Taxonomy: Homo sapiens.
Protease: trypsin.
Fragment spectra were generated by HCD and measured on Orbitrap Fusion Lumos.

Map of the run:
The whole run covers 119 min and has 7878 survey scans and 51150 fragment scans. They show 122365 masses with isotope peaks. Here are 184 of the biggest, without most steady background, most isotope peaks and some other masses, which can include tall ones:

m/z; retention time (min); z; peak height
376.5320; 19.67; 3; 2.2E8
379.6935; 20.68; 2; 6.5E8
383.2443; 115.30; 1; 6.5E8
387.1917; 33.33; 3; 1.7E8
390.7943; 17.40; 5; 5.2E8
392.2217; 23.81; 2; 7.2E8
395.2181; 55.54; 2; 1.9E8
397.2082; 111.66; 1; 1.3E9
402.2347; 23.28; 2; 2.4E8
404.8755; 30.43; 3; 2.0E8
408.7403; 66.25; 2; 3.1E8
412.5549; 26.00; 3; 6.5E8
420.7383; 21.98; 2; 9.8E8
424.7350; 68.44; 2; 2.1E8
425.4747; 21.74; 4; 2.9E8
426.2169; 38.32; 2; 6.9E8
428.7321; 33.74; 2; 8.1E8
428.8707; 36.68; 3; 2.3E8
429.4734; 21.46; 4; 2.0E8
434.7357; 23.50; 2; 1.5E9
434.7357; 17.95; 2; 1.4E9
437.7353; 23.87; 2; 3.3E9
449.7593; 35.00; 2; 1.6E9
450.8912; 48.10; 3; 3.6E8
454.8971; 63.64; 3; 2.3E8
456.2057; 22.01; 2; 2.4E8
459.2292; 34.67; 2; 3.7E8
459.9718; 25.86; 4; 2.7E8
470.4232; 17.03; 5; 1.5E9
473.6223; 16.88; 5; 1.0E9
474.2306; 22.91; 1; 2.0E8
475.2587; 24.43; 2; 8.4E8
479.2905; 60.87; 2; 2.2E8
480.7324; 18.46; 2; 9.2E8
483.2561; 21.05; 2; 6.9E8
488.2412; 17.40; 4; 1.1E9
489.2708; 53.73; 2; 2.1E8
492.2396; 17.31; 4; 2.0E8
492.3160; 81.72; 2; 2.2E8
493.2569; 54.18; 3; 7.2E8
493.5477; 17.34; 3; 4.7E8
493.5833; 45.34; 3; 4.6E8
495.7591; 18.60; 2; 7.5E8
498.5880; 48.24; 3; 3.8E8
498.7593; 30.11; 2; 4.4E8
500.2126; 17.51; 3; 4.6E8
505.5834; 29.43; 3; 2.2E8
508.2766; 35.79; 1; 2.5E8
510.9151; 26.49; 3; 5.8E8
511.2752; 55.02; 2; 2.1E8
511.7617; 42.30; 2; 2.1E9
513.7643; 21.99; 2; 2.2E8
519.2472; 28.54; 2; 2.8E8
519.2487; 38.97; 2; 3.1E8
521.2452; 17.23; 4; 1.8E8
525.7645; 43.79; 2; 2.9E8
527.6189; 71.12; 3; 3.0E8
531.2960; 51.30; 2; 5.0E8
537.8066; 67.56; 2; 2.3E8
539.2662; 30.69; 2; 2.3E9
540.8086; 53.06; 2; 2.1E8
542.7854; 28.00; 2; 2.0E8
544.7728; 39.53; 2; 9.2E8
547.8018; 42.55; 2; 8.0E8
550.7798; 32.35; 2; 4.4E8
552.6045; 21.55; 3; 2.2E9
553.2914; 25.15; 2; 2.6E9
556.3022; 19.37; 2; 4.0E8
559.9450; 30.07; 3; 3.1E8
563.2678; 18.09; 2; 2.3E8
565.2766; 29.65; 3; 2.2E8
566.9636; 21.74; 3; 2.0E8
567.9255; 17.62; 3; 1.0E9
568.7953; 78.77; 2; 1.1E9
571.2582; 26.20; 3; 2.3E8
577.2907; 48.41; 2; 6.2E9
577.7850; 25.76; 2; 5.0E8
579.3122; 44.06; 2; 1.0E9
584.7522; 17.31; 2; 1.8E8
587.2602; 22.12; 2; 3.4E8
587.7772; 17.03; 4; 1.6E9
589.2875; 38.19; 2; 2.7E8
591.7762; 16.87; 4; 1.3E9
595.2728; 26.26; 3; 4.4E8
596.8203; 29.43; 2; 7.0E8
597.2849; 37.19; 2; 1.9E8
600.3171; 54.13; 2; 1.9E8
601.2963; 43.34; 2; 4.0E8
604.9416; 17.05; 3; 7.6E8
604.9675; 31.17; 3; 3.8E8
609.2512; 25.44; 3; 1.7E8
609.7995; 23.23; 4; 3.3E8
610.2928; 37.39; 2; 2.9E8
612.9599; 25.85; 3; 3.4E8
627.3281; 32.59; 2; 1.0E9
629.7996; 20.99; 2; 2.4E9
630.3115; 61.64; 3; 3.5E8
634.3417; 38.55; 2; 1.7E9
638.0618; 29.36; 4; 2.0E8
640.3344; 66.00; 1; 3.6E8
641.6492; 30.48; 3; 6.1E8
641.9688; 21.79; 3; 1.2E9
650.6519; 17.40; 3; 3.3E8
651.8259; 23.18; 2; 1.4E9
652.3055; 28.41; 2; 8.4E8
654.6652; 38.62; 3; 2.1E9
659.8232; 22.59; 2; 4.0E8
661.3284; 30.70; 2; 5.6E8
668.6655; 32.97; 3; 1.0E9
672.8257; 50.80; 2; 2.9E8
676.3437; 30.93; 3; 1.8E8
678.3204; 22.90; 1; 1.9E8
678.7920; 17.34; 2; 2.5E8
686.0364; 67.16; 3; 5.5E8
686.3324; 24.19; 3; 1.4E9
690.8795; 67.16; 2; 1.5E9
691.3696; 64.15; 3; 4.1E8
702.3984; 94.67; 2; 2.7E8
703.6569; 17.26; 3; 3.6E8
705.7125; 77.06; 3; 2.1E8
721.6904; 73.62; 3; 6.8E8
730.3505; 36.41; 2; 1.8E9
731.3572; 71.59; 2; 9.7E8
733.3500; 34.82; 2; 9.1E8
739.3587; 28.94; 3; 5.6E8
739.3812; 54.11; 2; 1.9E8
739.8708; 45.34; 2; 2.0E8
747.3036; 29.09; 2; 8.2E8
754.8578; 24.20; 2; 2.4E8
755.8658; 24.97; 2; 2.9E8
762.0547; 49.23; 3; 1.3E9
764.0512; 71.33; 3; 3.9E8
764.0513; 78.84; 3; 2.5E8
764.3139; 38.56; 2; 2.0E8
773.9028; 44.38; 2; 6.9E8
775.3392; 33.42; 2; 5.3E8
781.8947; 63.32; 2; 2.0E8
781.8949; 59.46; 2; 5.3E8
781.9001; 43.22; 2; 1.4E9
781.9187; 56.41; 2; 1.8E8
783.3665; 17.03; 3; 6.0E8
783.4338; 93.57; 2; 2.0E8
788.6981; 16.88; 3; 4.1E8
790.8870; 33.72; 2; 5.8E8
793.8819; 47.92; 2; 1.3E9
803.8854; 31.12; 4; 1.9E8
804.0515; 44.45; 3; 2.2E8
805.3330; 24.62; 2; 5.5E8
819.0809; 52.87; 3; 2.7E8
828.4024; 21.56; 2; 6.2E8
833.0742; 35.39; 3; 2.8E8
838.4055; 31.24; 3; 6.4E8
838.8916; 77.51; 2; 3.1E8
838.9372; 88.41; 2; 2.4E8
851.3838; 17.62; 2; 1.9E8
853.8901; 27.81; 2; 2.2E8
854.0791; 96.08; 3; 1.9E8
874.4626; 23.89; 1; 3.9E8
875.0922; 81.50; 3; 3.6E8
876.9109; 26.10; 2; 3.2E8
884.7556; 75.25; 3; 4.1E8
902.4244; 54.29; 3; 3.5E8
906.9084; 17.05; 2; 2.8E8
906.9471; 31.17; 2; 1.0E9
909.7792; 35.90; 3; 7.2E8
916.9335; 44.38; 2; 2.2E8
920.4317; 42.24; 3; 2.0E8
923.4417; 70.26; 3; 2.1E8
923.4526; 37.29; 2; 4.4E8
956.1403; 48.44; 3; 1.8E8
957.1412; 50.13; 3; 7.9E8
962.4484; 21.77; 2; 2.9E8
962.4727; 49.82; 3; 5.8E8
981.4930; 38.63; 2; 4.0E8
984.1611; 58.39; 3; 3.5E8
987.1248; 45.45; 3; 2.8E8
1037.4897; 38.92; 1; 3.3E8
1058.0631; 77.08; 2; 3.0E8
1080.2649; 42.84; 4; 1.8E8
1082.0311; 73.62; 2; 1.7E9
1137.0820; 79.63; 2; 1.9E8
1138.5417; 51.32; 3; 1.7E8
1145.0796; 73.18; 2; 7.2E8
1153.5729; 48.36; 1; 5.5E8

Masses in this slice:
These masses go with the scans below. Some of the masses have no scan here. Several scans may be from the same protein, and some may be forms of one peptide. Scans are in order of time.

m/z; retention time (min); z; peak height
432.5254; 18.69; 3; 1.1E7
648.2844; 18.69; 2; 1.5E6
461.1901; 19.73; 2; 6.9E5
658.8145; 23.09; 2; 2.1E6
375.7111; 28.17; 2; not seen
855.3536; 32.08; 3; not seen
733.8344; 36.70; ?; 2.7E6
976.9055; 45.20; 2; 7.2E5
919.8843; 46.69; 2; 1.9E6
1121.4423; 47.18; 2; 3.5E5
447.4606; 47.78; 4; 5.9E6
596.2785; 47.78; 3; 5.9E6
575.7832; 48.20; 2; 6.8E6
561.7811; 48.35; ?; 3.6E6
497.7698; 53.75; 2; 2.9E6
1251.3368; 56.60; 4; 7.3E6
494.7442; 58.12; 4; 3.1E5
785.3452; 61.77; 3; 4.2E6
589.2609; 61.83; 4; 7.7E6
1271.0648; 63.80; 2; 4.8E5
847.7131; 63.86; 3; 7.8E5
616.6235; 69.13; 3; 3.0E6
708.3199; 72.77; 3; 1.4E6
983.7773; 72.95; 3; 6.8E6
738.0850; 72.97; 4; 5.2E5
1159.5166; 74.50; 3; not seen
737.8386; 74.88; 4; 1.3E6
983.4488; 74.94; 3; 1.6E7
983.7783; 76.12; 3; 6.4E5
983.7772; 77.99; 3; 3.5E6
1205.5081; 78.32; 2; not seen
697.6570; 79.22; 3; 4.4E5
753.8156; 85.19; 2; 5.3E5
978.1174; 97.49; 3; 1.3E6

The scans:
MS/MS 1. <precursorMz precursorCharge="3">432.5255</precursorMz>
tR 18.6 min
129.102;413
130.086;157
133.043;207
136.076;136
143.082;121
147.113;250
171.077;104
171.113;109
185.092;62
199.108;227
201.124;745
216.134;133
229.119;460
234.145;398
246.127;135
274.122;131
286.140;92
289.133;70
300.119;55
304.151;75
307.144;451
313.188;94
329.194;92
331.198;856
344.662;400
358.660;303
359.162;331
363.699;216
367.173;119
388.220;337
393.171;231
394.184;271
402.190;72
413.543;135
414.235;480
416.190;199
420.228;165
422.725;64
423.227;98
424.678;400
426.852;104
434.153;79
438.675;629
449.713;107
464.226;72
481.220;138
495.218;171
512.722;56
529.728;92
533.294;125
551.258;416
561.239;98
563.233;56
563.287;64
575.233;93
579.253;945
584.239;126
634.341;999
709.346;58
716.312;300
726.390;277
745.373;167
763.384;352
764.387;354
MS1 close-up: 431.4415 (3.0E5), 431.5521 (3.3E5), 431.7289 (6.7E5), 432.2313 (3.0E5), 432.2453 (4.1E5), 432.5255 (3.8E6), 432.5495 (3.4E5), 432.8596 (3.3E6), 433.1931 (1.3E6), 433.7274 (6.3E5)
Explained peaks: {"147.113": "y1", "307.144": "y2", "420.228": "y3", "359.162": "y5 2+", "512.722": "y8 2+", "394.184": "y9 3+", "416.190": "b4", "579.253": "b5", "716.312": "b6", "358.660": "b6 2+", "438.675": "b7 2+", "495.218": "b8 2+", "575.233": "b9 2+", "129.102": "y1-H2O", "130.086": "y1-NH3", "289.133": "y2-H2O", "563.233": "y4-NH3", "561.239": "b5-H2O", "551.258": "a5", "426.852": "parent-NH3 3+", "434.153": "C(cam)IC(cam) internal", "464.226": "RGSY internal", "133.043": "C(cam) immonium", "136.076": "Y immonium"}
Matches:
  DRGSYHC(cam)IC(cam)K	99%

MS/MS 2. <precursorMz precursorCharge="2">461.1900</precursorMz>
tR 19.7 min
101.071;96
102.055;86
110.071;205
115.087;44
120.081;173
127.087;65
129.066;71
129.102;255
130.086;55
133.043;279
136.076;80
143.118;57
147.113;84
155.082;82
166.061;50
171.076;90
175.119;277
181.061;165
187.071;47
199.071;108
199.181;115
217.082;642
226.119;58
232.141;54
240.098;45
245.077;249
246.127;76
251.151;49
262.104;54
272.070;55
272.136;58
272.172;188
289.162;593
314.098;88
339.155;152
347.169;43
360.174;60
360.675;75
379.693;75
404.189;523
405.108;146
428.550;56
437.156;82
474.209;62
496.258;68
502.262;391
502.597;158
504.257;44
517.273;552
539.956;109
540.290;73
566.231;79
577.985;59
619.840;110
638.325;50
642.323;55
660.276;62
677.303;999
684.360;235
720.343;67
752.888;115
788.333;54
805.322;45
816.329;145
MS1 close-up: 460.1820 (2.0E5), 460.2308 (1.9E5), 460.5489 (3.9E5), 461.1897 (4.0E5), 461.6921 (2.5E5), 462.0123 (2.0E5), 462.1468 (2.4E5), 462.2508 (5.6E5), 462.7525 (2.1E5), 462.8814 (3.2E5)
Explained peaks: {"175.119": "y1", "289.162": "y2", "404.189": "y3", "517.273": "y4", "677.303": "y5", "339.155": "y5 2+", "245.077": "b2", "405.108": "b3", "272.136": "y2-NH3", "660.276": "y5-NH3", "788.333": "y6-H2O", "217.082": "a2", "102.055": "E immonium", "133.043": "C(cam) immonium"}
Matches:
  DEC(cam)LDNR	98%

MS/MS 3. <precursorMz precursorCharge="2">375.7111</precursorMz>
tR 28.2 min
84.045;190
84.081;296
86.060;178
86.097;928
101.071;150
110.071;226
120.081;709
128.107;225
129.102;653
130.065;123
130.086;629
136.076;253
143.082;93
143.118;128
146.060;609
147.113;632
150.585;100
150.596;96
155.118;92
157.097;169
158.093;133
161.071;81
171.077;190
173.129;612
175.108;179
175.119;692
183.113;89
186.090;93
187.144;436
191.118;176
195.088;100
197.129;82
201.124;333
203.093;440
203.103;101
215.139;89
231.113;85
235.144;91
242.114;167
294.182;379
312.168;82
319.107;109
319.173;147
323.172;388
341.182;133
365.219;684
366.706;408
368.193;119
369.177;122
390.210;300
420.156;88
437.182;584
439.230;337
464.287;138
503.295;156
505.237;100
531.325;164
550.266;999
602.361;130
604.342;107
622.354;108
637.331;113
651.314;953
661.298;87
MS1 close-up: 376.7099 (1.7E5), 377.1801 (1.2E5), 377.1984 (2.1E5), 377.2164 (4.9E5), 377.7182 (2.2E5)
Explained peaks: {"147.113": "y1", "294.182": "y2", "365.219": "y3", "464.287": "y4", "622.354": "y6", "186.090": "b2", "129.102": "y1-H2O", "130.086": "y1-NH3", "604.342": "y6-H2O", "368.193": "b4-H2O", "369.177": "b4-NH3", "439.230": "b5-H2O", "101.071": "a1", "158.093": "a2", "366.706": "parent-H2O 2+", "84.045": "Q-NH3 immonium", "84.081": "K-NH3 immonium", "120.081": "F immonium"}
Matches:
  QGTVAFK	99%

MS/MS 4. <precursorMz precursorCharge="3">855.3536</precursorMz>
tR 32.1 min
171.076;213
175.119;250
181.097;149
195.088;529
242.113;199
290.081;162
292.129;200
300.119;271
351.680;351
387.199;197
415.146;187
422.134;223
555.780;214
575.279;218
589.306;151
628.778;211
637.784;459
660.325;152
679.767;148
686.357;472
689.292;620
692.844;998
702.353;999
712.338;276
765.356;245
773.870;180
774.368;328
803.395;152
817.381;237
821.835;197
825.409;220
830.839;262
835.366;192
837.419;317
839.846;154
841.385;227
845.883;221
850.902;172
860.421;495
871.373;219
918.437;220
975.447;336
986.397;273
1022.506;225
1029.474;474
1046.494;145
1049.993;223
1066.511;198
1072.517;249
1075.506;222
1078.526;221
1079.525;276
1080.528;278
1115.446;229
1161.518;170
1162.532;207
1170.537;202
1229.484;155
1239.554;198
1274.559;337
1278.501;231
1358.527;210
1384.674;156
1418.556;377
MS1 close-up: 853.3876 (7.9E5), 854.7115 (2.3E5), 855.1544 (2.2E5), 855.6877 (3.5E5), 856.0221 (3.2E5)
Explained peaks: {"422.134": "y3", "689.292": "y6", "817.381": "y7", "918.437": "y8", "1046.494": "y9", "871.373": "b8", "986.397": "b9", "1115.446": "b10", "1229.484": "b11", "1358.527": "b12", "679.767": "b12 2+", "1029.474": "y9-NH3"}
Matches:
  RPDGEGC(cam)VDENEC(cam)QTKPGIC(cam)EN	90%

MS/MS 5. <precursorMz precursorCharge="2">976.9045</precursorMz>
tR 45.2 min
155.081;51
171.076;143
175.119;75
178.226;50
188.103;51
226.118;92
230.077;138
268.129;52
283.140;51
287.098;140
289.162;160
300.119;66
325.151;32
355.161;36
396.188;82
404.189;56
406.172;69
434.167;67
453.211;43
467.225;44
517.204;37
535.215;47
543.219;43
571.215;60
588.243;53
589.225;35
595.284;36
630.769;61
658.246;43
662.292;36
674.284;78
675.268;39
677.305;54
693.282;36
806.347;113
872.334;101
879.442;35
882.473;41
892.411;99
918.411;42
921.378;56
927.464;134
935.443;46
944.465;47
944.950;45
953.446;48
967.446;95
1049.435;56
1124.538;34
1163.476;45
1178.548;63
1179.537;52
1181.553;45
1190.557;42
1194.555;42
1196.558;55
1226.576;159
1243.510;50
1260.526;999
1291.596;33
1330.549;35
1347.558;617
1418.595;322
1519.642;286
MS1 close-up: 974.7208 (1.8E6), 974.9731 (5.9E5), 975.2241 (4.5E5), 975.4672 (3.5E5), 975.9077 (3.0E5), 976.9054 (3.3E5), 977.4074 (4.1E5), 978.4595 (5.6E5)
Compared with scan 2, this peptide measures about 1031.43 Da heavier. The peaks in common include scan 2's y1, y2, y3 and y5.
Explained peaks: {"175.119": "y1", "289.162": "y2", "404.189": "y3", "677.305": "y5", "806.347": "y6", "921.378": "y7", "1049.435": "y8", "1163.476": "y9", "1260.526": "y10", "630.769": "y10 2+", "1347.558": "y11", "674.284": "y11 2+", "1418.595": "y12", "1519.642": "y13", "230.077": "b2", "287.098": "b3", "434.167": "b4", "535.215": "b5", "693.282": "b7", "1243.510": "y10-NH3", "517.204": "b5-H2O", "588.243": "b6-H2O", "589.225": "b6-NH3", "675.268": "b7-H2O", "406.172": "a4"}
Matches:
  NDGFTASPNQDEC(cam)LDNR	99%

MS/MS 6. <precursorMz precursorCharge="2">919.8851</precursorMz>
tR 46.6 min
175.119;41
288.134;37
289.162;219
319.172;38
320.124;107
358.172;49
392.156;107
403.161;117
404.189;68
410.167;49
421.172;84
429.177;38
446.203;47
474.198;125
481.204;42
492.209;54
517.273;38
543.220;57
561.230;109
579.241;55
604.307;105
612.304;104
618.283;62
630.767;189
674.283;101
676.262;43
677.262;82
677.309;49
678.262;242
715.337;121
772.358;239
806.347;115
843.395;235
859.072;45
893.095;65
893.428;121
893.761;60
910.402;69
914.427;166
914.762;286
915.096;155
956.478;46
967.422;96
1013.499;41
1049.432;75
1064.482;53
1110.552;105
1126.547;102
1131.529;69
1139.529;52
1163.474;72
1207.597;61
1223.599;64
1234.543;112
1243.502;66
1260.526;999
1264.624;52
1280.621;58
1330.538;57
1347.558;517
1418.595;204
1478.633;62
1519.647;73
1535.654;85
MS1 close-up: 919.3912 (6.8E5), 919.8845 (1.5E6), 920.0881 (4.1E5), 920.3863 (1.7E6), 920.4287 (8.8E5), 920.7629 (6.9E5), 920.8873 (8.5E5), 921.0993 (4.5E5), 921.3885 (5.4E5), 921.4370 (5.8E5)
Compared with scan 5, this peptide measures about 114.04 Da lighter. Shared peaks include that scan's y8, y9, y10, y10 2+, y11, y11 2+, y12 and y13. Moved by the same mass: that scan's b4 to 320.124 (b3 here), b5 to 421.172 (b4 here), b7 to 579.241 (b6 here).
Explained peaks: {"175.119": "y1", "289.162": "y2", "404.189": "y3", "517.273": "y4", "677.309": "y5", "806.347": "y6", "1049.432": "y8", "1163.474": "y9", "1260.526": "y10", "630.767": "y10 2+", "1347.558": "y11", "674.283": "y11 2+", "1418.595": "y12", "1519.647": "y13", "320.124": "b3", "421.172": "b4", "492.209": "b5", "579.241": "b6", "1243.502": "y10-NH3", "1330.538": "y11-NH3", "403.161": "b4-H2O", "474.198": "b5-H2O", "561.230": "b6-H2O"}
Matches:
  DGFTASPNQDEC(cam)LDNR	99%

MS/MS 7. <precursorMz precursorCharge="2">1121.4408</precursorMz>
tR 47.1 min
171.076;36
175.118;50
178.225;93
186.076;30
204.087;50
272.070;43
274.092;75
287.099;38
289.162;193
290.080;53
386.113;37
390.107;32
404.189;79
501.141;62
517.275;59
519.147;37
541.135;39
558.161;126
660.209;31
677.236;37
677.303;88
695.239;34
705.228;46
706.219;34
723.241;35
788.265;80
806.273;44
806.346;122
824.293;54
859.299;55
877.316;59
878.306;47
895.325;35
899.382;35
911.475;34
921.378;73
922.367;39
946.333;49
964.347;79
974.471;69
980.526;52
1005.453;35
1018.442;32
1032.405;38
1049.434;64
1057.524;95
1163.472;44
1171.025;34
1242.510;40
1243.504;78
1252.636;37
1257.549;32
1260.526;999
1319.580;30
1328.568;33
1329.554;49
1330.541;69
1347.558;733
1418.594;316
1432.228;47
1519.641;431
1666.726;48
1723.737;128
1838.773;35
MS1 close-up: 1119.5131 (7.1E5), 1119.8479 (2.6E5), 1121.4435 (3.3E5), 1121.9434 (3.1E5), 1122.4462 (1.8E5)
Relative to scan 5, the neutral mass is about 289.07 Da heavier. Recurring here: that scan's y6, y7, y8, y9, y10, y11, y12 and y13. Moved by the same mass: that scan's b2 to 519.147 (b4 here), b4 to 723.241 (b6 here), b5 to 824.293 (b7 here).
Explained peaks: {"175.118": "y1", "289.162": "y2", "404.189": "y3", "517.275": "y4", "677.303": "y5", "806.346": "y6", "921.378": "y7", "1049.434": "y8", "1163.472": "y9", "1260.526": "y10", "1347.558": "y11", "1418.594": "y12", "1519.641": "y13", "1666.726": "y14", "1723.737": "y15", "1838.773": "y16", "290.080": "b2", "519.147": "b4", "723.241": "b6", "824.293": "b7", "895.325": "b8", "1032.405": "y8-NH3", "1242.510": "y10-H2O", "1243.504": "y10-NH3", "1329.554": "y11-H2O", "1330.541": "y11-NH3", "272.070": "b2-H2O", "386.113": "b3-H2O", "501.141": "b4-H2O", "558.161": "b5-H2O", "705.228": "b6-H2O", "706.219": "b6-NH3", "806.273": "b7-H2O", "877.316": "b8-H2O", "878.306": "b8-NH3", "964.347": "b9-H2O", "287.099": "NDG internal", "390.107": "C(cam)ND internal"}
Matches:
  EC(cam)NDGFTASPNQDEC(cam)LDNR	99%

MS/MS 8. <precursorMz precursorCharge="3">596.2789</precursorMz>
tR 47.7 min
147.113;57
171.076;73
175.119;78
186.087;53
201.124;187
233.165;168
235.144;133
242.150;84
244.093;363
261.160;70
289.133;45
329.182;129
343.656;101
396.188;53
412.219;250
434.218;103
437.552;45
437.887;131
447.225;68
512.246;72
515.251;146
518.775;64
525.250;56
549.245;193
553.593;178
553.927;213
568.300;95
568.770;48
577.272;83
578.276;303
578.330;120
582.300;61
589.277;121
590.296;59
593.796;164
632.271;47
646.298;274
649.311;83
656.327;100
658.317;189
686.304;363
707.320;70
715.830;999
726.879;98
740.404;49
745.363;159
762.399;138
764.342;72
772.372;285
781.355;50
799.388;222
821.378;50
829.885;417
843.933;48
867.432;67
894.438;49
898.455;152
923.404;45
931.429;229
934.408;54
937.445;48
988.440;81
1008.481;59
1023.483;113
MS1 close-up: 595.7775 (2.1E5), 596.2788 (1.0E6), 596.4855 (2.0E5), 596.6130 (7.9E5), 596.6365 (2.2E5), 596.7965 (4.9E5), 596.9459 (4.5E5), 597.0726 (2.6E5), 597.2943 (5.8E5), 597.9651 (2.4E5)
Explained peaks: {"175.119": "y1", "434.218": "y3", "549.245": "y4", "686.304": "y5", "343.656": "y5 2+", "799.388": "y6", "898.455": "y7", "593.796": "y9 2+", "658.317": "y10 2+", "715.830": "y11 2+", "772.372": "y12 2+", "515.251": "y12 3+", "829.885": "y13 2+", "553.593": "y13 3+", "577.272": "y14 3+", "244.093": "b3", "988.440": "b9", "649.311": "y10-H2O 2+", "707.320": "y11-NH3 2+", "821.378": "y13-NH3 2+", "289.133": "C(cam)K internal", "553.927": "y13 3+ iso1"}
Matches:
  GADIDEC(cam)KVIHDVC(cam)R	99%

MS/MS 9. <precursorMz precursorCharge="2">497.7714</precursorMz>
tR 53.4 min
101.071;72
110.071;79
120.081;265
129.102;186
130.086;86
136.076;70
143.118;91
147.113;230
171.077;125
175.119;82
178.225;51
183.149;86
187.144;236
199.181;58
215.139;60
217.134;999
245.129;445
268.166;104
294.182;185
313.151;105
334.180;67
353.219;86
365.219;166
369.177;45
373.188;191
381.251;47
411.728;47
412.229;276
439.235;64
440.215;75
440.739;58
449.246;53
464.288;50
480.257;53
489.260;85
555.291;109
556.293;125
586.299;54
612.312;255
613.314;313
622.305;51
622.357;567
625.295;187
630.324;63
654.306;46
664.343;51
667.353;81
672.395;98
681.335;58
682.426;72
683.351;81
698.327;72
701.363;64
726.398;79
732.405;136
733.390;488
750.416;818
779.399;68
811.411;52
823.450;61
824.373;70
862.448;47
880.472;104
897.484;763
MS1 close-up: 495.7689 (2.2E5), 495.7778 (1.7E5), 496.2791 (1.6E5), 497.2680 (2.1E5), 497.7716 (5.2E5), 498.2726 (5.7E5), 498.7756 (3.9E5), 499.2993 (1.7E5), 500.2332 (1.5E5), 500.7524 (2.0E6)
Relative to scan 3, this peptide measures about 244.12 Da heavier. Shared peaks include scan 3's y1, y2, y3, y4 and y6.
Explained peaks: {"147.113": "y1", "294.182": "y2", "365.219": "y3", "464.288": "y4", "622.357": "y6", "750.416": "y7", "897.484": "y8", "449.246": "y8 2+", "245.129": "b2", "373.188": "b3", "630.324": "b6", "701.363": "b7", "129.102": "y1-H2O", "130.086": "y1-NH3", "732.405": "y7-H2O", "733.390": "y7-NH3", "612.312": "b6-H2O", "683.351": "b7-H2O", "217.134": "a2", "489.260": "parent-NH3 2+", "101.071": "Q immonium", "120.081": "F immonium"}
Matches:
  PFQGTVAFK	99%

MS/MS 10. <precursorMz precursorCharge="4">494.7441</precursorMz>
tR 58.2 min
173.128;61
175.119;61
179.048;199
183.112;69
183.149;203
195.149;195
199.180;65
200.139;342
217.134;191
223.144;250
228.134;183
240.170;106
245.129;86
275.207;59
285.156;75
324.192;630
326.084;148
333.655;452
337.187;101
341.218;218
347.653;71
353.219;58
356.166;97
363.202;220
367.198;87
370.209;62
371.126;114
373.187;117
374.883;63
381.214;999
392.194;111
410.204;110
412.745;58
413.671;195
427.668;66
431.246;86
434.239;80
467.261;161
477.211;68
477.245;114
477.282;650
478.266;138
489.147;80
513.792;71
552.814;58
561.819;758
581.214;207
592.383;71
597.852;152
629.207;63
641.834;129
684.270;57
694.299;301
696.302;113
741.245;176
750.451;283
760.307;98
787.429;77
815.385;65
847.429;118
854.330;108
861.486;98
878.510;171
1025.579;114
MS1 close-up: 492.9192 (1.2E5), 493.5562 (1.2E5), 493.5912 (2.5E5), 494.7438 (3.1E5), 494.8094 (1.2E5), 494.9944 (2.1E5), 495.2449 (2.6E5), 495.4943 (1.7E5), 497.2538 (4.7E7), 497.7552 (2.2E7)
Explained peaks: {"275.207": "y2", "592.383": "y5", "750.451": "y7", "878.510": "y8", "1025.579": "y9", "561.819": "y10 2+", "374.883": "y10 3+", "641.834": "y11 2+", "581.214": "b5", "694.299": "b6", "347.653": "b6 2+", "854.330": "b7", "427.668": "b7 2+", "861.486": "y8-NH3", "431.246": "y8-NH3 2+", "552.814": "y10-H2O 2+", "373.187": "PFQ internal"}
Matches:
  GPHC(cam)EIC(cam)PFQGTVAFKK	99%

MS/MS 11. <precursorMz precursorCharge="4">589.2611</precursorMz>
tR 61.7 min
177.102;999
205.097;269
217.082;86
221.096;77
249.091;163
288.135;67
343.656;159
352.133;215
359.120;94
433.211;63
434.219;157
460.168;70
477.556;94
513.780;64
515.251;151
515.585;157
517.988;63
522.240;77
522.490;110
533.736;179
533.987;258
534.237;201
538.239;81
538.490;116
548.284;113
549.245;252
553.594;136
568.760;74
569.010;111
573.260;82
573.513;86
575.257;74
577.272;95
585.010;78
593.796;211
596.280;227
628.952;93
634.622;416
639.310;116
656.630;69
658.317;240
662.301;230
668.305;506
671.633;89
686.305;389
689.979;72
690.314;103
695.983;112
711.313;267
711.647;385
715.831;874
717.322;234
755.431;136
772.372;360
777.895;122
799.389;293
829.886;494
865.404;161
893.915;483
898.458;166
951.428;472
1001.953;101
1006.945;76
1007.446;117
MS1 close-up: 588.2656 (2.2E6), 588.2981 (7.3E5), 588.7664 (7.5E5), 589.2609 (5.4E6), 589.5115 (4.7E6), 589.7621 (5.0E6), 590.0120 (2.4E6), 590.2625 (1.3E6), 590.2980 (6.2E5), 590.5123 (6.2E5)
Against scan 8, this peptide measures about 567.20 Da heavier. The peaks in common include that scan's y9 2+, y10 2+, y11 2+, y12 2+, y12 3+, y13 2+, y13 3+ and y14 3+.
Explained peaks: {"434.219": "y3", "549.245": "y4", "686.305": "y5", "343.656": "y5 2+", "799.389": "y6", "898.458": "y7", "513.780": "y8 2+", "593.796": "y9 2+", "658.317": "y10 2+", "715.831": "y11 2+", "477.556": "y11 3+", "772.372": "y12 2+", "515.251": "y12 3+", "829.886": "y13 2+", "553.594": "y13 3+", "865.404": "y14 2+", "577.272": "y14 3+", "893.915": "y15 2+", "596.280": "y15 3+", "951.428": "y16 2+", "634.622": "y16 3+", "1001.953": "y17 2+", "668.305": "y17 3+", "717.322": "y18 3+", "538.239": "y18 4+", "205.097": "b2", "352.133": "b3", "288.135": "b3-CH4SO", "177.102": "a2", "573.260": "parent-CH4SO 4+", "585.010": "parent-NH3 4+", "217.082": "TN(deam) internal", "221.096": "M(ox)T-CO internal", "249.091": "M(ox)T internal", "359.120": "N(deam)GAD internal", "515.585": "y12 3+ iso1", "538.490": "y18 4+ iso1", "573.513": "parent-CH4SO 4+ iso1"}
Matches:
  GFM(ox)TN(deam)GADIDEC(cam)KVIHDVC(cam)R	99%

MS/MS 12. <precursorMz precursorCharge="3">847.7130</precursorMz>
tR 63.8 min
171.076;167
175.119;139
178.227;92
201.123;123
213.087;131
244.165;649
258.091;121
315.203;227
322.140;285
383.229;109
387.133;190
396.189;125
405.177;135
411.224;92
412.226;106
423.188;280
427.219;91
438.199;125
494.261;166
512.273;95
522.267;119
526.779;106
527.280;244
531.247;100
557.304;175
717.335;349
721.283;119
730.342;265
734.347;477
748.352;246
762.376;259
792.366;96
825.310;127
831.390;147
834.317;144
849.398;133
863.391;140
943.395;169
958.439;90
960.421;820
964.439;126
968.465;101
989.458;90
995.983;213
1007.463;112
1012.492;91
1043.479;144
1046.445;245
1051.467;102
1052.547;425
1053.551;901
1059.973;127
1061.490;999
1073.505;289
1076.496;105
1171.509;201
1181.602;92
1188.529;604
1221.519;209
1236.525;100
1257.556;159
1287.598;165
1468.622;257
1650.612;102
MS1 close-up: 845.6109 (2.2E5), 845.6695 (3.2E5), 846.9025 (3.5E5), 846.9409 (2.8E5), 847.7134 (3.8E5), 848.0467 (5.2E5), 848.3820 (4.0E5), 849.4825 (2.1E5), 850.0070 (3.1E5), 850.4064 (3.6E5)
Explained peaks: {"244.165": "y2", "315.203": "y3", "557.304": "y5", "717.335": "y6", "960.421": "y8", "1073.505": "y9", "1188.529": "y10", "1287.598": "y11", "1059.973": "y19 2+", "322.140": "b3", "423.188": "b4", "748.352": "b7", "849.398": "b8", "1007.463": "b10", "1468.622": "b14", "943.395": "y8-NH3", "1171.509": "y10-NH3", "1051.467": "y19-NH3 2+", "405.177": "b4-H2O", "730.342": "b7-H2O", "831.390": "b8-H2O", "989.458": "b10-H2O", "1076.496": "b11-H2O", "1236.525": "b12-H2O", "213.087": "PD internal", "427.219": "TPDI internal"}
Matches:
  TGYTPDITGTSC(cam)VDLNEC(cam)NQAPK	99%

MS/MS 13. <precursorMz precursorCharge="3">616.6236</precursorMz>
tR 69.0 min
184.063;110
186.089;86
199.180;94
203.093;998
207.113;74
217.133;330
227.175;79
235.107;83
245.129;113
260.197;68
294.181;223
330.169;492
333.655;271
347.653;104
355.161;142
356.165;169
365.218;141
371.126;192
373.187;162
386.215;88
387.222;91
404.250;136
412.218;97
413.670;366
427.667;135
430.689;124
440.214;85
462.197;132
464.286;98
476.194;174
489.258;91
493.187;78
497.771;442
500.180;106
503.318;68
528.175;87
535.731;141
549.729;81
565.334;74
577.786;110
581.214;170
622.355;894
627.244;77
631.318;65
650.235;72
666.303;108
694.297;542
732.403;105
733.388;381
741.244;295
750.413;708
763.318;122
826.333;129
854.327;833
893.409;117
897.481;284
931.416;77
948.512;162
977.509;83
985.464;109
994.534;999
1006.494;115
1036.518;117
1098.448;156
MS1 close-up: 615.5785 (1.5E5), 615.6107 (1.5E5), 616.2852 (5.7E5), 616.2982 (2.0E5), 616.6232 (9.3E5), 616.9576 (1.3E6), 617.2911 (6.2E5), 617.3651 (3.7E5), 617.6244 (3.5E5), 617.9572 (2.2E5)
Against scan 10, this peptide measures about 128.10 Da lighter. Shared peaks include scan 10's b5, b6, b6 2+, b7 and b7 2+. Shifted by that mass, divided by the ion's charge: scan 10's y5 to 464.286 (y4 here), y7 to 622.355 (y6 here), y8 to 750.413 (y7 here), y9 to 897.481 (y8 here), y10 2+ to 497.771 (y9 2+ here).
Explained peaks: {"294.181": "y2", "365.218": "y3", "464.286": "y4", "565.334": "y5", "622.355": "y6", "750.413": "y7", "897.481": "y8", "994.534": "y9", "497.771": "y9 2+", "577.786": "y10 2+", "581.214": "b5", "694.297": "b6", "347.653": "b6 2+", "854.327": "b7", "427.667": "b7 2+", "476.194": "b8 2+", "1098.448": "b9", "549.729": "b9 2+", "732.403": "y7-H2O", "733.388": "y7-NH3", "977.509": "y9-NH3", "489.258": "y9-NH3 2+", "666.303": "a6", "826.333": "a7", "217.133": "PF-CO internal", "245.129": "PF internal", "373.187": "PFQ internal"}
Matches:
  GPHC(cam)EIC(cam)PFQGTVAFK	99%

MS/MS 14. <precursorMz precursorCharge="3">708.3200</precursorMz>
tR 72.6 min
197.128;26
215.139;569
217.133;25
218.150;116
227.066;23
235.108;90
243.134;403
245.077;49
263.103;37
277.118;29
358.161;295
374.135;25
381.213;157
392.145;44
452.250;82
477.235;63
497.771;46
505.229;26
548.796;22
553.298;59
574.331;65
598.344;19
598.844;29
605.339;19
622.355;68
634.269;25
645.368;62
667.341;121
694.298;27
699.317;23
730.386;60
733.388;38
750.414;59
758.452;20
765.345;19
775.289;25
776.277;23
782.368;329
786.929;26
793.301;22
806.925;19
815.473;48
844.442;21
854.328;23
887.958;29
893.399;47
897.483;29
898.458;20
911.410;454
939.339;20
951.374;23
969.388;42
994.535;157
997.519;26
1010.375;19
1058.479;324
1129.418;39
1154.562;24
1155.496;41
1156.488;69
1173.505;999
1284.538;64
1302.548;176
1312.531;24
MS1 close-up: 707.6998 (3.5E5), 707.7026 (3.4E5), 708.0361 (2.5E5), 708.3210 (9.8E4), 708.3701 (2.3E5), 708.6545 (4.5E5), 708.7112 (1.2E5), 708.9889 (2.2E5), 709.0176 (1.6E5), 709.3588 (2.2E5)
Explained peaks: {"622.355": "y6", "750.414": "y7", "897.483": "y8", "994.535": "y9", "497.771": "y9 2+", "1154.562": "y10", "969.388": "b8", "1129.418": "b9", "733.388": "y7-NH3", "951.374": "b8-H2O"}
Matches:
  GW(diox)GPHC(cam)EIC(cam)PFQGTVAFK	35%
  anything else	65%

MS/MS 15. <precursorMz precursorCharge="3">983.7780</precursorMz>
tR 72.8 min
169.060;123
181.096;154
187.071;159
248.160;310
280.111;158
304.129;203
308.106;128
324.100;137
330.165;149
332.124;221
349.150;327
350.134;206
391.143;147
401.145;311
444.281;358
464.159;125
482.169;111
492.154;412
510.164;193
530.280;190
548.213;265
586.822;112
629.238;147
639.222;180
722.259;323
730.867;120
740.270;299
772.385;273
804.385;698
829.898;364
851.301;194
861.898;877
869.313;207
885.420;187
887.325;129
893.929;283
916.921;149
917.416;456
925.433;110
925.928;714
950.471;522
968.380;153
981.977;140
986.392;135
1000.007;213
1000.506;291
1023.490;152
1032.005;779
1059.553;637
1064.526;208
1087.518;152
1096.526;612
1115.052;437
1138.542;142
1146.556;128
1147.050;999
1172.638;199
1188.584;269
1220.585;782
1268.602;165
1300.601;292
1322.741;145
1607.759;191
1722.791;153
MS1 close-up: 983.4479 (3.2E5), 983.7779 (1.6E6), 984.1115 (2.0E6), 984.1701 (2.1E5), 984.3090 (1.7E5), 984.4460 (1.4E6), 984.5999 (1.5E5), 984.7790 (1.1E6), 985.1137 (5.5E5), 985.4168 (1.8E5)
Explained peaks: {"248.160": "y2", "444.281": "y4", "1059.553": "y10", "530.280": "y10 2+", "1172.638": "y11", "586.822": "y11 2+", "730.867": "y13 2+", "1607.759": "y14", "804.385": "y14 2+", "1722.791": "y15", "861.898": "y15 2+", "925.928": "y16 2+", "1032.005": "y18 2+", "1096.526": "y19 2+", "1147.050": "y20 2+", "1220.585": "y21 2+", "1300.601": "y22 2+", "187.071": "b2", "350.134": "b3", "510.164": "b4", "887.325": "b7", "986.392": "b8", "772.385": "y14-CH4SO 2+", "829.898": "y15-CH4SO 2+", "893.929": "y16-CH4SO 2+", "916.921": "y16-H2O 2+", "917.416": "y16-NH3 2+", "1000.007": "y18-CH4SO 2+", "1023.490": "y18-NH3 2+", "1064.526": "y19-CH4SO 2+", "1087.518": "y19-H2O 2+", "1115.052": "y20-CH4SO 2+", "1138.542": "y20-NH3 2+", "1188.584": "y21-CH4SO 2+", "1268.602": "y22-CH4SO 2+", "169.060": "b2-H2O", "332.124": "b3-H2O", "492.154": "b4-H2O", "639.222": "b5-H2O", "740.270": "b6-H2O", "869.313": "b7-H2O", "968.380": "b8-H2O", "482.169": "a4", "280.111": "C(cam)F-CO internal", "308.106": "C(cam)F internal", "324.100": "YC(cam) internal", "330.165": "TEV internal", "1000.506": "y18-CH4SO 2+ iso1"}
Matches:
  EGYC(cam)FTEVLQN(deam)M(ox)C(cam)QIGSSNRNPVTK	99%

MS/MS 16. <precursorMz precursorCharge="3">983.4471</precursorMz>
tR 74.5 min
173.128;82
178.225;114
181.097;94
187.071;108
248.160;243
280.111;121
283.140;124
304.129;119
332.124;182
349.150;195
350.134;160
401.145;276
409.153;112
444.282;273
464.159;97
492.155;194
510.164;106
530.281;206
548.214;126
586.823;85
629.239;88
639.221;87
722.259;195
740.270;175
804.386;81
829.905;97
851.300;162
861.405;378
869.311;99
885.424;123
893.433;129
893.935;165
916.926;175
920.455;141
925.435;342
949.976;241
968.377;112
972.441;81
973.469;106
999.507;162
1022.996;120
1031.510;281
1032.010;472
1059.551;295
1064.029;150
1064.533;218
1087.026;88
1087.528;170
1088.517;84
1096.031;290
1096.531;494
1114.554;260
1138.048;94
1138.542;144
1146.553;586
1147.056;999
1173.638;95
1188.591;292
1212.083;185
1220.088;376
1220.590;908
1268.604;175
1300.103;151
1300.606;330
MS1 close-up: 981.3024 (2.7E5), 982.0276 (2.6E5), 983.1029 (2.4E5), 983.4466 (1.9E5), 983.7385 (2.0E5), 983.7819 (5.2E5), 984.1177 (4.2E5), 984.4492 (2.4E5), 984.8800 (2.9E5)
Compared with scan 15, the neutral mass is about 0.99 Da lighter. Recurring here: that scan's b3, b4, y2, y4, y10, y10 2+, y11 2+ and y14 2+. Moved by the same mass, divided by the ion's charge: scan 15's y15 2+ to 861.405, y16 2+ to 925.435, y18 2+ to 1031.510, y19 2+ to 1096.031, y20 2+ to 1146.553.
Explained peaks: {"248.160": "y2", "444.282": "y4", "1059.551": "y10", "530.281": "y10 2+", "586.823": "y11 2+", "804.386": "y14 2+", "861.405": "y15 2+", "925.435": "y16 2+", "1031.510": "y18 2+", "1096.031": "y19 2+", "1146.553": "y20 2+", "1220.088": "y21 2+", "1300.103": "y22 2+", "187.071": "b2", "350.134": "b3", "510.164": "b4", "893.433": "y16-CH4SO 2+", "916.926": "y16-NH3 2+", "973.469": "y17-NH3 2+", "999.507": "y18-CH4SO 2+", "1022.996": "y18-NH3 2+", "1064.029": "y19-CH4SO 2+", "1087.026": "y19-H2O 2+", "1087.528": "y19-NH3 2+", "1114.554": "y20-CH4SO 2+", "1138.048": "y20-NH3 2+", "332.124": "b3-H2O", "492.155": "b4-H2O", "639.221": "b5-H2O", "740.270": "b6-H2O", "869.311": "b7-H2O", "968.377": "b8-H2O", "409.153": "C(cam)FT internal", "893.935": "y16-CH4SO 2+ iso1", "1032.010": "y18 2+ iso1", "1064.533": "y19-CH4SO 2+ iso1", "1096.531": "y19 2+ iso1", "1138.542": "y20-NH3 2+ iso1", "1147.056": "y20 2+ iso1", "1220.590": "y21 2+ iso1", "1300.606": "y22 2+ iso1"}
Matches:
  EGYC(cam)FTEVLQNM(ox)C(cam)QIGSSNRNPVTK	99%

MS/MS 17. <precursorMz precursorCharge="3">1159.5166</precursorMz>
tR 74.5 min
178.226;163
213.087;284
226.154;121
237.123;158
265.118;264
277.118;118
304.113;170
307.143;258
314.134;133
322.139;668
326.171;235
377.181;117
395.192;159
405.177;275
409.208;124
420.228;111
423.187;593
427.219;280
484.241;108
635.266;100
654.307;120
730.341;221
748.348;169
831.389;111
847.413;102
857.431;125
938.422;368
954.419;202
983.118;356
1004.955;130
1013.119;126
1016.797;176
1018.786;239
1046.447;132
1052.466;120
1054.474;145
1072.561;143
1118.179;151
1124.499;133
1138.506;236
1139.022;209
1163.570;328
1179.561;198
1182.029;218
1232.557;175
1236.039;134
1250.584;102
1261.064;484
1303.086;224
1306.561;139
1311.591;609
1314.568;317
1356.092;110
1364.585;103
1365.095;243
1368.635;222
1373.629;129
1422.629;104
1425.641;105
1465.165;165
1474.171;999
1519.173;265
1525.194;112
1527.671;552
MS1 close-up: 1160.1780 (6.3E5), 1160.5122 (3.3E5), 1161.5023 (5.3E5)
Explained peaks: {"307.143": "y2", "420.228": "y3", "938.422": "y7", "1179.561": "y9", "1004.955": "y16 2+", "1314.568": "y22 2+", "1365.095": "y23 2+", "1527.671": "y26 2+", "1052.466": "y27 3+", "322.139": "b3", "423.187": "b4", "635.266": "b6", "748.348": "b7", "1356.092": "y23-H2O 2+", "405.177": "b4-H2O", "730.341": "b7-H2O", "831.389": "b8-H2O", "395.192": "a4", "314.134": "TPD internal", "326.171": "PDI internal", "427.219": "TPDI internal", "484.241": "PDITG internal"}
Matches:
  TGYTPDITGTSC(cam)VDLNEC(cam)NQAP(ox)KPC(cam)NFIC(cam)K	30%
  TGYTPDITGTSC(cam)VDLNEC(cam)NQAPKP(ox)C(cam)NFIC(cam)K	5%
  anything else	65%

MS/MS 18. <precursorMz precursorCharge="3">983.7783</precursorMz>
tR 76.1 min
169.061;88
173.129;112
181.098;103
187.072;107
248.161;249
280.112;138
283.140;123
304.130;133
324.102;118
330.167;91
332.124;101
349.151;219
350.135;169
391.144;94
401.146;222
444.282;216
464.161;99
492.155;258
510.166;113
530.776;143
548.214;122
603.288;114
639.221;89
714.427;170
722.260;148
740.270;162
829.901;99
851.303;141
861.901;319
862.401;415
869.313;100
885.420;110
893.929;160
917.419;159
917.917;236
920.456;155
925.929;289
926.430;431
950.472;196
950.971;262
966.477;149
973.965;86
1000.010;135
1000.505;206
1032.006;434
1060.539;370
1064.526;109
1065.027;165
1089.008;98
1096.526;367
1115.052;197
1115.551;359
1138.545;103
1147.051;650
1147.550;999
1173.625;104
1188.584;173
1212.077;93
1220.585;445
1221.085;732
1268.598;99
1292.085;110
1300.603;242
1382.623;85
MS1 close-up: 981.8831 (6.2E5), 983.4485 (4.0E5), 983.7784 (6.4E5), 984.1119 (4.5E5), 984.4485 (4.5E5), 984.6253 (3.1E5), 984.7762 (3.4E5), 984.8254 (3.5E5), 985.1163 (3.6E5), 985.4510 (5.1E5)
The same precursor as scan 15, but 3 min later. A modification may sit on another residue here, which would move the fragments between the two sites. The peaks in common include scan 15's y4, y15 2+, y16 2+, y18 2+, y19 2+, y20 2+, y21 2+ and y22 2+.
Explained peaks: {"248.161": "y2", "444.282": "y4", "714.427": "y6", "1060.539": "y10", "530.776": "y10 2+", "1173.625": "y11", "861.901": "y15 2+", "925.929": "y16 2+", "1032.006": "y18 2+", "1096.526": "y19 2+", "1147.051": "y20 2+", "1220.585": "y21 2+", "1300.603": "y22 2+", "187.072": "b2", "350.135": "b3", "510.166": "b4", "829.901": "y15-CH4SO 2+", "893.929": "y16-CH4SO 2+", "917.419": "y16-NH3 2+", "973.965": "y17-NH3 2+", "1000.010": "y18-CH4SO 2+", "1064.526": "y19-CH4SO 2+", "1115.052": "y20-CH4SO 2+", "1138.545": "y20-NH3 2+", "1188.584": "y21-CH4SO 2+", "1212.077": "y21-NH3 2+", "1268.598": "y22-CH4SO 2+", "1292.085": "y22-NH3 2+", "169.061": "b2-H2O", "332.124": "b3-H2O", "492.155": "b4-H2O", "639.221": "b5-H2O", "740.270": "b6-H2O", "869.313": "b7-H2O", "324.102": "YC(cam) internal", "330.167": "TEV internal", "862.401": "y15 2+ iso1", "917.917": "y16-NH3 2+ iso1", "926.430": "y16 2+ iso1", "1000.505": "y18-CH4SO 2+ iso1", "1065.027": "y19-CH4SO 2+ iso1", "1115.551": "y20-CH4SO 2+ iso1", "1147.550": "y20 2+ iso1", "1221.085": "y21 2+ iso1"}
Matches:
  EGYC(cam)FTEVLQNM(ox)C(cam)QIGSSN(deam)RNPVTK	90%
  EGYC(cam)FTEVLQNM(ox)C(cam)QIGSSNRN(deam)PVTK	5%

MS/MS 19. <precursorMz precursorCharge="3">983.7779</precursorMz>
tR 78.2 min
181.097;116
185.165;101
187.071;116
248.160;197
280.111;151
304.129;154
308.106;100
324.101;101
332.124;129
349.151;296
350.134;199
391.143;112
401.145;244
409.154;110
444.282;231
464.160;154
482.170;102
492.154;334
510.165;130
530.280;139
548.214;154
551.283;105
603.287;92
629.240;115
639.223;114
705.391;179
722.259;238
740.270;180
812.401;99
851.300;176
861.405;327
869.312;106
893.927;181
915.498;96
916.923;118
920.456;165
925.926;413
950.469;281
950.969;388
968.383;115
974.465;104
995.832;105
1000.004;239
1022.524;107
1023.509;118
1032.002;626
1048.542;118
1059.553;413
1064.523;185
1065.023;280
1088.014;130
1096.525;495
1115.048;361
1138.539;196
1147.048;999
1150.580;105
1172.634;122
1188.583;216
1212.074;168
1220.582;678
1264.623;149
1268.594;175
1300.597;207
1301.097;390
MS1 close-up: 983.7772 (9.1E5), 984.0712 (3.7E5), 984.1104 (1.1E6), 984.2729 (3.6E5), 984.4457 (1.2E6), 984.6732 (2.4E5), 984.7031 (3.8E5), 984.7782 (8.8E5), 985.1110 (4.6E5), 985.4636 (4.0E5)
Same precursor as scan 15, but 5 min later. A modification may sit on another residue here, which would move the fragments between the two sites. Shared peaks include that scan's y10 2+, y11, y16 2+, y18 2+, y19 2+, y20 2+, y21 2+ and y22 2+.
Explained peaks: {"248.160": "y2", "444.282": "y4", "915.498": "y8", "1059.553": "y10", "530.280": "y10 2+", "1172.634": "y11", "861.405": "y15 2+", "925.926": "y16 2+", "1032.002": "y18 2+", "1096.525": "y19 2+", "1147.048": "y20 2+", "1220.582": "y21 2+", "1300.597": "y22 2+", "187.071": "b2", "350.134": "b3", "510.165": "b4", "893.927": "y16-CH4SO 2+", "916.923": "y16-H2O 2+", "1000.004": "y18-CH4SO 2+", "1064.523": "y19-CH4SO 2+", "1088.014": "y19-NH3 2+", "1115.048": "y20-CH4SO 2+", "1138.539": "y20-NH3 2+", "1188.583": "y21-CH4SO 2+", "1212.074": "y21-NH3 2+", "1268.594": "y22-CH4SO 2+", "332.124": "b3-H2O", "492.154": "b4-H2O", "639.223": "b5-H2O", "740.270": "b6-H2O", "869.312": "b7-H2O", "968.383": "b8-H2O", "482.170": "a4", "280.111": "C(cam)F-CO internal", "308.106": "C(cam)F internal", "324.101": "YC(cam) internal", "391.143": "C(cam)FT-H2O internal", "409.154": "C(cam)FT internal", "1065.023": "y19-CH4SO 2+ iso1", "1301.097": "y22 2+ iso1"}
Matches:
  EGYC(cam)FTEVLQ(deam)NM(ox)C(cam)QIGSSNRNPVTK	85%
  EGYC(cam)FTEVLQN(deam)M(ox)C(cam)QIGSSNRNPVTK	10%
  EGYC(cam)FTEVLQNM(ox)C(cam)Q(deam)IGSSNRNPVTK	5%

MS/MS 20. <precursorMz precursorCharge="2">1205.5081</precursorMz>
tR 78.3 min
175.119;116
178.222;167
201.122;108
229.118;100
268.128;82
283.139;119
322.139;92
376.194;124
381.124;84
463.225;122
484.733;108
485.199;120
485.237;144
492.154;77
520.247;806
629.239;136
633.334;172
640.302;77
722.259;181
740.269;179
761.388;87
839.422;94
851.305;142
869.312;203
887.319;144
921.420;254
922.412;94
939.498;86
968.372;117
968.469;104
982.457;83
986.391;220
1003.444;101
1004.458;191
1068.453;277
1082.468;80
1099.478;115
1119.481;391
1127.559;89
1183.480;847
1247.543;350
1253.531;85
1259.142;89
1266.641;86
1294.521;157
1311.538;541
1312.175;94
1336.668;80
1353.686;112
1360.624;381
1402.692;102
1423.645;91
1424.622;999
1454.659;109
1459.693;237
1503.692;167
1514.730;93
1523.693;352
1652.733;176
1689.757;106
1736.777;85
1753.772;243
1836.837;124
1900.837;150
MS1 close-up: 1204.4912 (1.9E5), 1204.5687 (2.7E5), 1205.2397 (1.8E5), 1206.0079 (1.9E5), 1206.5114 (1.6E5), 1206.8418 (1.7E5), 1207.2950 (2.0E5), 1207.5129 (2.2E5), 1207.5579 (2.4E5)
Relative to scan 19, the neutral mass is about 539.31 Da lighter. Shifted by that mass: that scan's y8 to 376.194 (y3 here), y10 to 520.247 (y5 here), y11 to 633.334 (y6 here).
Explained peaks: {"175.119": "y1", "376.194": "y3", "463.225": "y4", "520.247": "y5", "633.334": "y6", "761.388": "y7", "921.420": "y8", "1068.453": "y9", "1183.480": "y10", "1311.538": "y11", "1424.622": "y12", "1523.693": "y13", "1652.733": "y14", "1753.772": "y15", "1900.837": "y16", "887.319": "b7", "986.391": "b8", "1099.478": "b9", "1004.458": "y9-CH4SO", "1119.481": "y10-CH4SO", "1247.543": "y11-CH4SO", "1294.521": "y11-NH3", "1360.624": "y12-CH4SO", "1459.693": "y13-CH4SO", "492.154": "b4-H2O", "740.269": "b6-H2O", "869.312": "b7-H2O", "968.372": "b8-H2O", "322.139": "a3", "201.122": "EV-CO internal", "229.118": "EV internal", "381.124": "GYC(cam) internal"}
Matches:
  EGYC(cam)FTEVLQN(deam)M(ox)C(cam)QIGSSNR	99%

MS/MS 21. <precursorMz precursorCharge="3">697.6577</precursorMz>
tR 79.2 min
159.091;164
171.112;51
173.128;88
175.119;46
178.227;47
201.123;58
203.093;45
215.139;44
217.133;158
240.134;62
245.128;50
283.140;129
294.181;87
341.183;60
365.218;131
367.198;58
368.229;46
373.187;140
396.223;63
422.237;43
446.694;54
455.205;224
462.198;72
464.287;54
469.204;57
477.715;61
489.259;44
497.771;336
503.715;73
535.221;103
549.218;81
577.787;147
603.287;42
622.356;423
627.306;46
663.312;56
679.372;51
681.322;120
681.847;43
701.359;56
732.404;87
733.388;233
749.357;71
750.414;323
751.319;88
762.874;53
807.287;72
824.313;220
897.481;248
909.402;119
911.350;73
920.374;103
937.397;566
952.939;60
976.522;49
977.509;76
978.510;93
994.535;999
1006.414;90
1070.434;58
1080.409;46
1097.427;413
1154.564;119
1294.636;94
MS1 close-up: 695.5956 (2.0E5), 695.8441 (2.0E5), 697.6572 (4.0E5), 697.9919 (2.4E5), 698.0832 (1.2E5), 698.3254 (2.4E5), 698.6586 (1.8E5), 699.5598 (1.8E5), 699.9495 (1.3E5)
Compared with scan 13, this peptide measures about 243.10 Da heavier. The peaks in common include that scan's y3, y4, y6, y7, y8, y9, y9 2+ and y10 2+. Moved by the same mass, divided by the ion's charge: scan 13's b5 to 824.313 (b7 here), b6 to 937.397 (b8 here), b6 2+ to 469.204 (b8 2+ here), b7 to 1097.427 (b9 here), b7 2+ to 549.218 (b9 2+ here).
Explained peaks: {"294.181": "y2", "365.218": "y3", "464.287": "y4", "622.356": "y6", "750.414": "y7", "897.481": "y8", "994.535": "y9", "497.771": "y9 2+", "1154.564": "y10", "577.787": "y10 2+", "824.313": "b7", "937.397": "b8", "469.204": "b8 2+", "1097.427": "b9", "549.218": "b9 2+", "732.404": "y7-H2O", "733.388": "y7-NH3", "367.198": "y7-NH3 2+", "976.522": "y9-H2O", "977.509": "y9-NH3", "489.259": "y9-NH3 2+", "909.402": "a8", "171.112": "VA internal", "173.128": "TV-CO internal", "201.123": "TV internal", "217.133": "PF-CO internal", "245.128": "PF internal", "373.187": "PFQ internal", "159.091": "W immonium", "978.510": "y9-NH3 iso1"}
Matches:
  GWGPHC(cam)EIC(cam)PFQGTVAFK	98%

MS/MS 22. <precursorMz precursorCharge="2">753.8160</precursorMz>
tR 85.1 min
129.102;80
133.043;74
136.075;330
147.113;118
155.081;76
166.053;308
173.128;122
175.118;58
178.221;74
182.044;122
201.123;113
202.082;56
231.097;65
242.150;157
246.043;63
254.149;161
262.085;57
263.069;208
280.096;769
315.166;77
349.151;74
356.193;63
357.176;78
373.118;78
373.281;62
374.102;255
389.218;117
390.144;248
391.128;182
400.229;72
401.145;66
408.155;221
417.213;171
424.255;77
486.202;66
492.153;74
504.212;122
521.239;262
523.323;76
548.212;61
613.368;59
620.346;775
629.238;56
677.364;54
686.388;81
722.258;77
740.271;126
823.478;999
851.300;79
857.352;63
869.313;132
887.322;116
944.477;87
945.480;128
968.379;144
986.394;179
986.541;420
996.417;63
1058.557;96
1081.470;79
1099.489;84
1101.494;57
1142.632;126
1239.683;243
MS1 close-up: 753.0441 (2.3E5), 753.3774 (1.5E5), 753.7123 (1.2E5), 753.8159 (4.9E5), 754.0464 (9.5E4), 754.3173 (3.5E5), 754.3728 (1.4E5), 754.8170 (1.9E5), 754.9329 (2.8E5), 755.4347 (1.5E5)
Relative to scan 20, this peptide measures about 903.38 Da lighter. Recurring here: that scan's b7, b8 and b9. Shifted by that mass: that scan's y10 to 280.096 (y2 here), y11 to 408.155 (y3 here), y12 to 521.239 (y4 here).
Explained peaks: {"166.053": "y1", "280.096": "y2", "408.155": "y3", "521.239": "y4", "887.322": "b7", "986.394": "b8", "1099.489": "b9", "262.085": "y2-H2O", "263.069": "y2-NH3", "390.144": "y3-H2O", "391.128": "y3-NH3", "504.212": "y4-NH3", "492.153": "b4-H2O", "740.271": "b6-H2O", "869.313": "b7-H2O", "968.379": "b8-H2O", "1081.470": "b9-H2O", "356.193": "LQN internal", "133.043": "C(cam) immonium", "136.075": "Y immonium"}
Matches:
  EGYC(cam)FTEVLQNM(ox)	90%

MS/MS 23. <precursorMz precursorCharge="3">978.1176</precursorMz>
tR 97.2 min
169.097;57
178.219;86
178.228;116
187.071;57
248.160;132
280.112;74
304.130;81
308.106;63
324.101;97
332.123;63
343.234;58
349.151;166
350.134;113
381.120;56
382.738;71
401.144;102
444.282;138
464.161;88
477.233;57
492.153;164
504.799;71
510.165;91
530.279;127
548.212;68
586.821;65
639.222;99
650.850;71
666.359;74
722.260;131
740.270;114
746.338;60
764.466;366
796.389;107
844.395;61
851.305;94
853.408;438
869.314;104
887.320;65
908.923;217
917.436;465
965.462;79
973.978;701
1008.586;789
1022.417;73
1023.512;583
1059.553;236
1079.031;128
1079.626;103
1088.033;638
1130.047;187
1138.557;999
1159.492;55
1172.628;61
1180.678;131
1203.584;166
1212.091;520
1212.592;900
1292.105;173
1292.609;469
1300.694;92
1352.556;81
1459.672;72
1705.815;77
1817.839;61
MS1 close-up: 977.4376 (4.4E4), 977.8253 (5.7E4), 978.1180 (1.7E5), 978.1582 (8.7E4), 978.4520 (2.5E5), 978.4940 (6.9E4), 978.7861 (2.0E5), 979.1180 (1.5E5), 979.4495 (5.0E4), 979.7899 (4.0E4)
Against scan 16, this peptide measures about 15.99 Da lighter. Recurring here: scan 16's b2, b3, b4, y2, y4, y10, y10 2+ and y11 2+. Shifted by that mass, divided by the ion's charge: that scan's y14 2+ to 796.389, y15 2+ to 853.408, y16 2+ to 917.436, y18 2+ to 1023.512, y19 2+ to 1088.033.
Explained peaks: {"248.160": "y2", "444.282": "y4", "1059.553": "y10", "530.279": "y10 2+", "1172.628": "y11", "586.821": "y11 2+", "1300.694": "y12", "650.850": "y12 2+", "796.389": "y14 2+", "1705.815": "y15", "853.408": "y15 2+", "917.436": "y16 2+", "973.978": "y17 2+", "1023.512": "y18 2+", "1088.033": "y19 2+", "1138.557": "y20 2+", "1212.091": "y21 2+", "1292.105": "y22 2+", "187.071": "b2", "350.134": "b3", "510.165": "b4", "887.320": "b7", "844.395": "y15-H2O 2+", "908.923": "y16-NH3 2+", "965.462": "y17-NH3 2+", "1079.031": "y19-H2O 2+", "1130.047": "y20-NH3 2+", "1203.584": "y21-NH3 2+", "332.123": "b3-H2O", "492.153": "b4-H2O", "639.222": "b5-H2O", "740.270": "b6-H2O", "869.314": "b7-H2O", "280.112": "C(cam)F-CO internal", "308.106": "C(cam)F internal", "324.101": "YC(cam) internal", "381.120": "GYC(cam) internal", "477.233": "FTEV internal", "1212.592": "y21 2+ iso1", "1292.609": "y22 2+ iso1"}
Matches:
  EGYC(cam)FTEVLQNMC(cam)QIGSSNRNPVTK	99%

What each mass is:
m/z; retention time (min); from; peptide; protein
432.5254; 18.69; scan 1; DRGSYHC(cam)IC(cam)K; FBN1
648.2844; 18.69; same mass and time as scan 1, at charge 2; DRGSYHC(cam)IC(cam)K; FBN1
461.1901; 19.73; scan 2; DEC(cam)LDNR; FBN1
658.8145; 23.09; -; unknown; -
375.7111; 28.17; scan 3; QGTVAFK; FBN1
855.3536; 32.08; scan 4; RPDGEGC(cam)VDENEC(cam)QTKPGIC(cam)EN; FBN1
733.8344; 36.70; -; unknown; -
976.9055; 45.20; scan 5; NDGFTASPNQDEC(cam)LDNR; FBN1
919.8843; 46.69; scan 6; DGFTASPNQDEC(cam)LDNR; FBN1
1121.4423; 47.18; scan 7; EC(cam)NDGFTASPNQDEC(cam)LDNR; FBN1
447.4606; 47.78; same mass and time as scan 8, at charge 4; GADIDEC(cam)KVIHDVC(cam)R; FBN1
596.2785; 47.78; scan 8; GADIDEC(cam)KVIHDVC(cam)R; FBN1
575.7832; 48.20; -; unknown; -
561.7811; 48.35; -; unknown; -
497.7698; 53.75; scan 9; PFQGTVAFK; FBN1
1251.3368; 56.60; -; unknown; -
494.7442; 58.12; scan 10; GPHC(cam)EIC(cam)PFQGTVAFKK; FBN1
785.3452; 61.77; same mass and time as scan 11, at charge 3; GFM(ox)TN(deam)GADIDEC(cam)KVIHDVC(cam)R; FBN1
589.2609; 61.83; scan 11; GFM(ox)TN(deam)GADIDEC(cam)KVIHDVC(cam)R; FBN1
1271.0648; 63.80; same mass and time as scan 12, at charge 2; TGYTPDITGTSC(cam)VDLNEC(cam)NQAPK; FBN1
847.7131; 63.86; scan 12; TGYTPDITGTSC(cam)VDLNEC(cam)NQAPK; FBN1
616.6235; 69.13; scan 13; GPHC(cam)EIC(cam)PFQGTVAFK; FBN1
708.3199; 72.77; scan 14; GW(diox)GPHC(cam)EIC(cam)PFQGTVAFK (only a guess); FBN1, if the peptide is right
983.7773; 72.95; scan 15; EGYC(cam)FTEVLQN(deam)M(ox)C(cam)QIGSSNRNPVTK; FBN1
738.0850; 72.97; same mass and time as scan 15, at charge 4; EGYC(cam)FTEVLQN(deam)M(ox)C(cam)QIGSSNRNPVTK; FBN1
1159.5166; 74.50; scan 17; TGYTPDITGTSC(cam)VDLNEC(cam)NQAP(ox)KPC(cam)NFIC(cam)K (only a guess); FBN1, if the peptide is right
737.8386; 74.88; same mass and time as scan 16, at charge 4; EGYC(cam)FTEVLQNM(ox)C(cam)QIGSSNRNPVTK; FBN1
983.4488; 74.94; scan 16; EGYC(cam)FTEVLQNM(ox)C(cam)QIGSSNRNPVTK; FBN1
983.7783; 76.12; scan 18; EGYC(cam)FTEVLQNM(ox)C(cam)QIGSSN(deam)RNPVTK (site uncertain); FBN1
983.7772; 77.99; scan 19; EGYC(cam)FTEVLQ(deam)NM(ox)C(cam)QIGSSNRNPVTK (site uncertain); FBN1
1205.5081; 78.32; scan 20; EGYC(cam)FTEVLQN(deam)M(ox)C(cam)QIGSSNR; FBN1
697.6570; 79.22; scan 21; GWGPHC(cam)EIC(cam)PFQGTVAFK; FBN1
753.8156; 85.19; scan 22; EGYC(cam)FTEVLQNM(ox); FBN1
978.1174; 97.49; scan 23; EGYC(cam)FTEVLQNMC(cam)QIGSSNRNPVTK; FBN1

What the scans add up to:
- Scans 1, 2, 3, 4, 5, 6, 7, 8, 9, 10, 11, 12, 13, 15, 16, 18, 19, 20, 21, 22 and 23: 17 peptides of Fibrillin-1 (FBN1, P35555). These scans cover residues 2283-2304, 2317-2360, 2370-2388, 2395-2414 and 2421-2453 of its 2871 residues. Scans 14 and 17 may belong here too.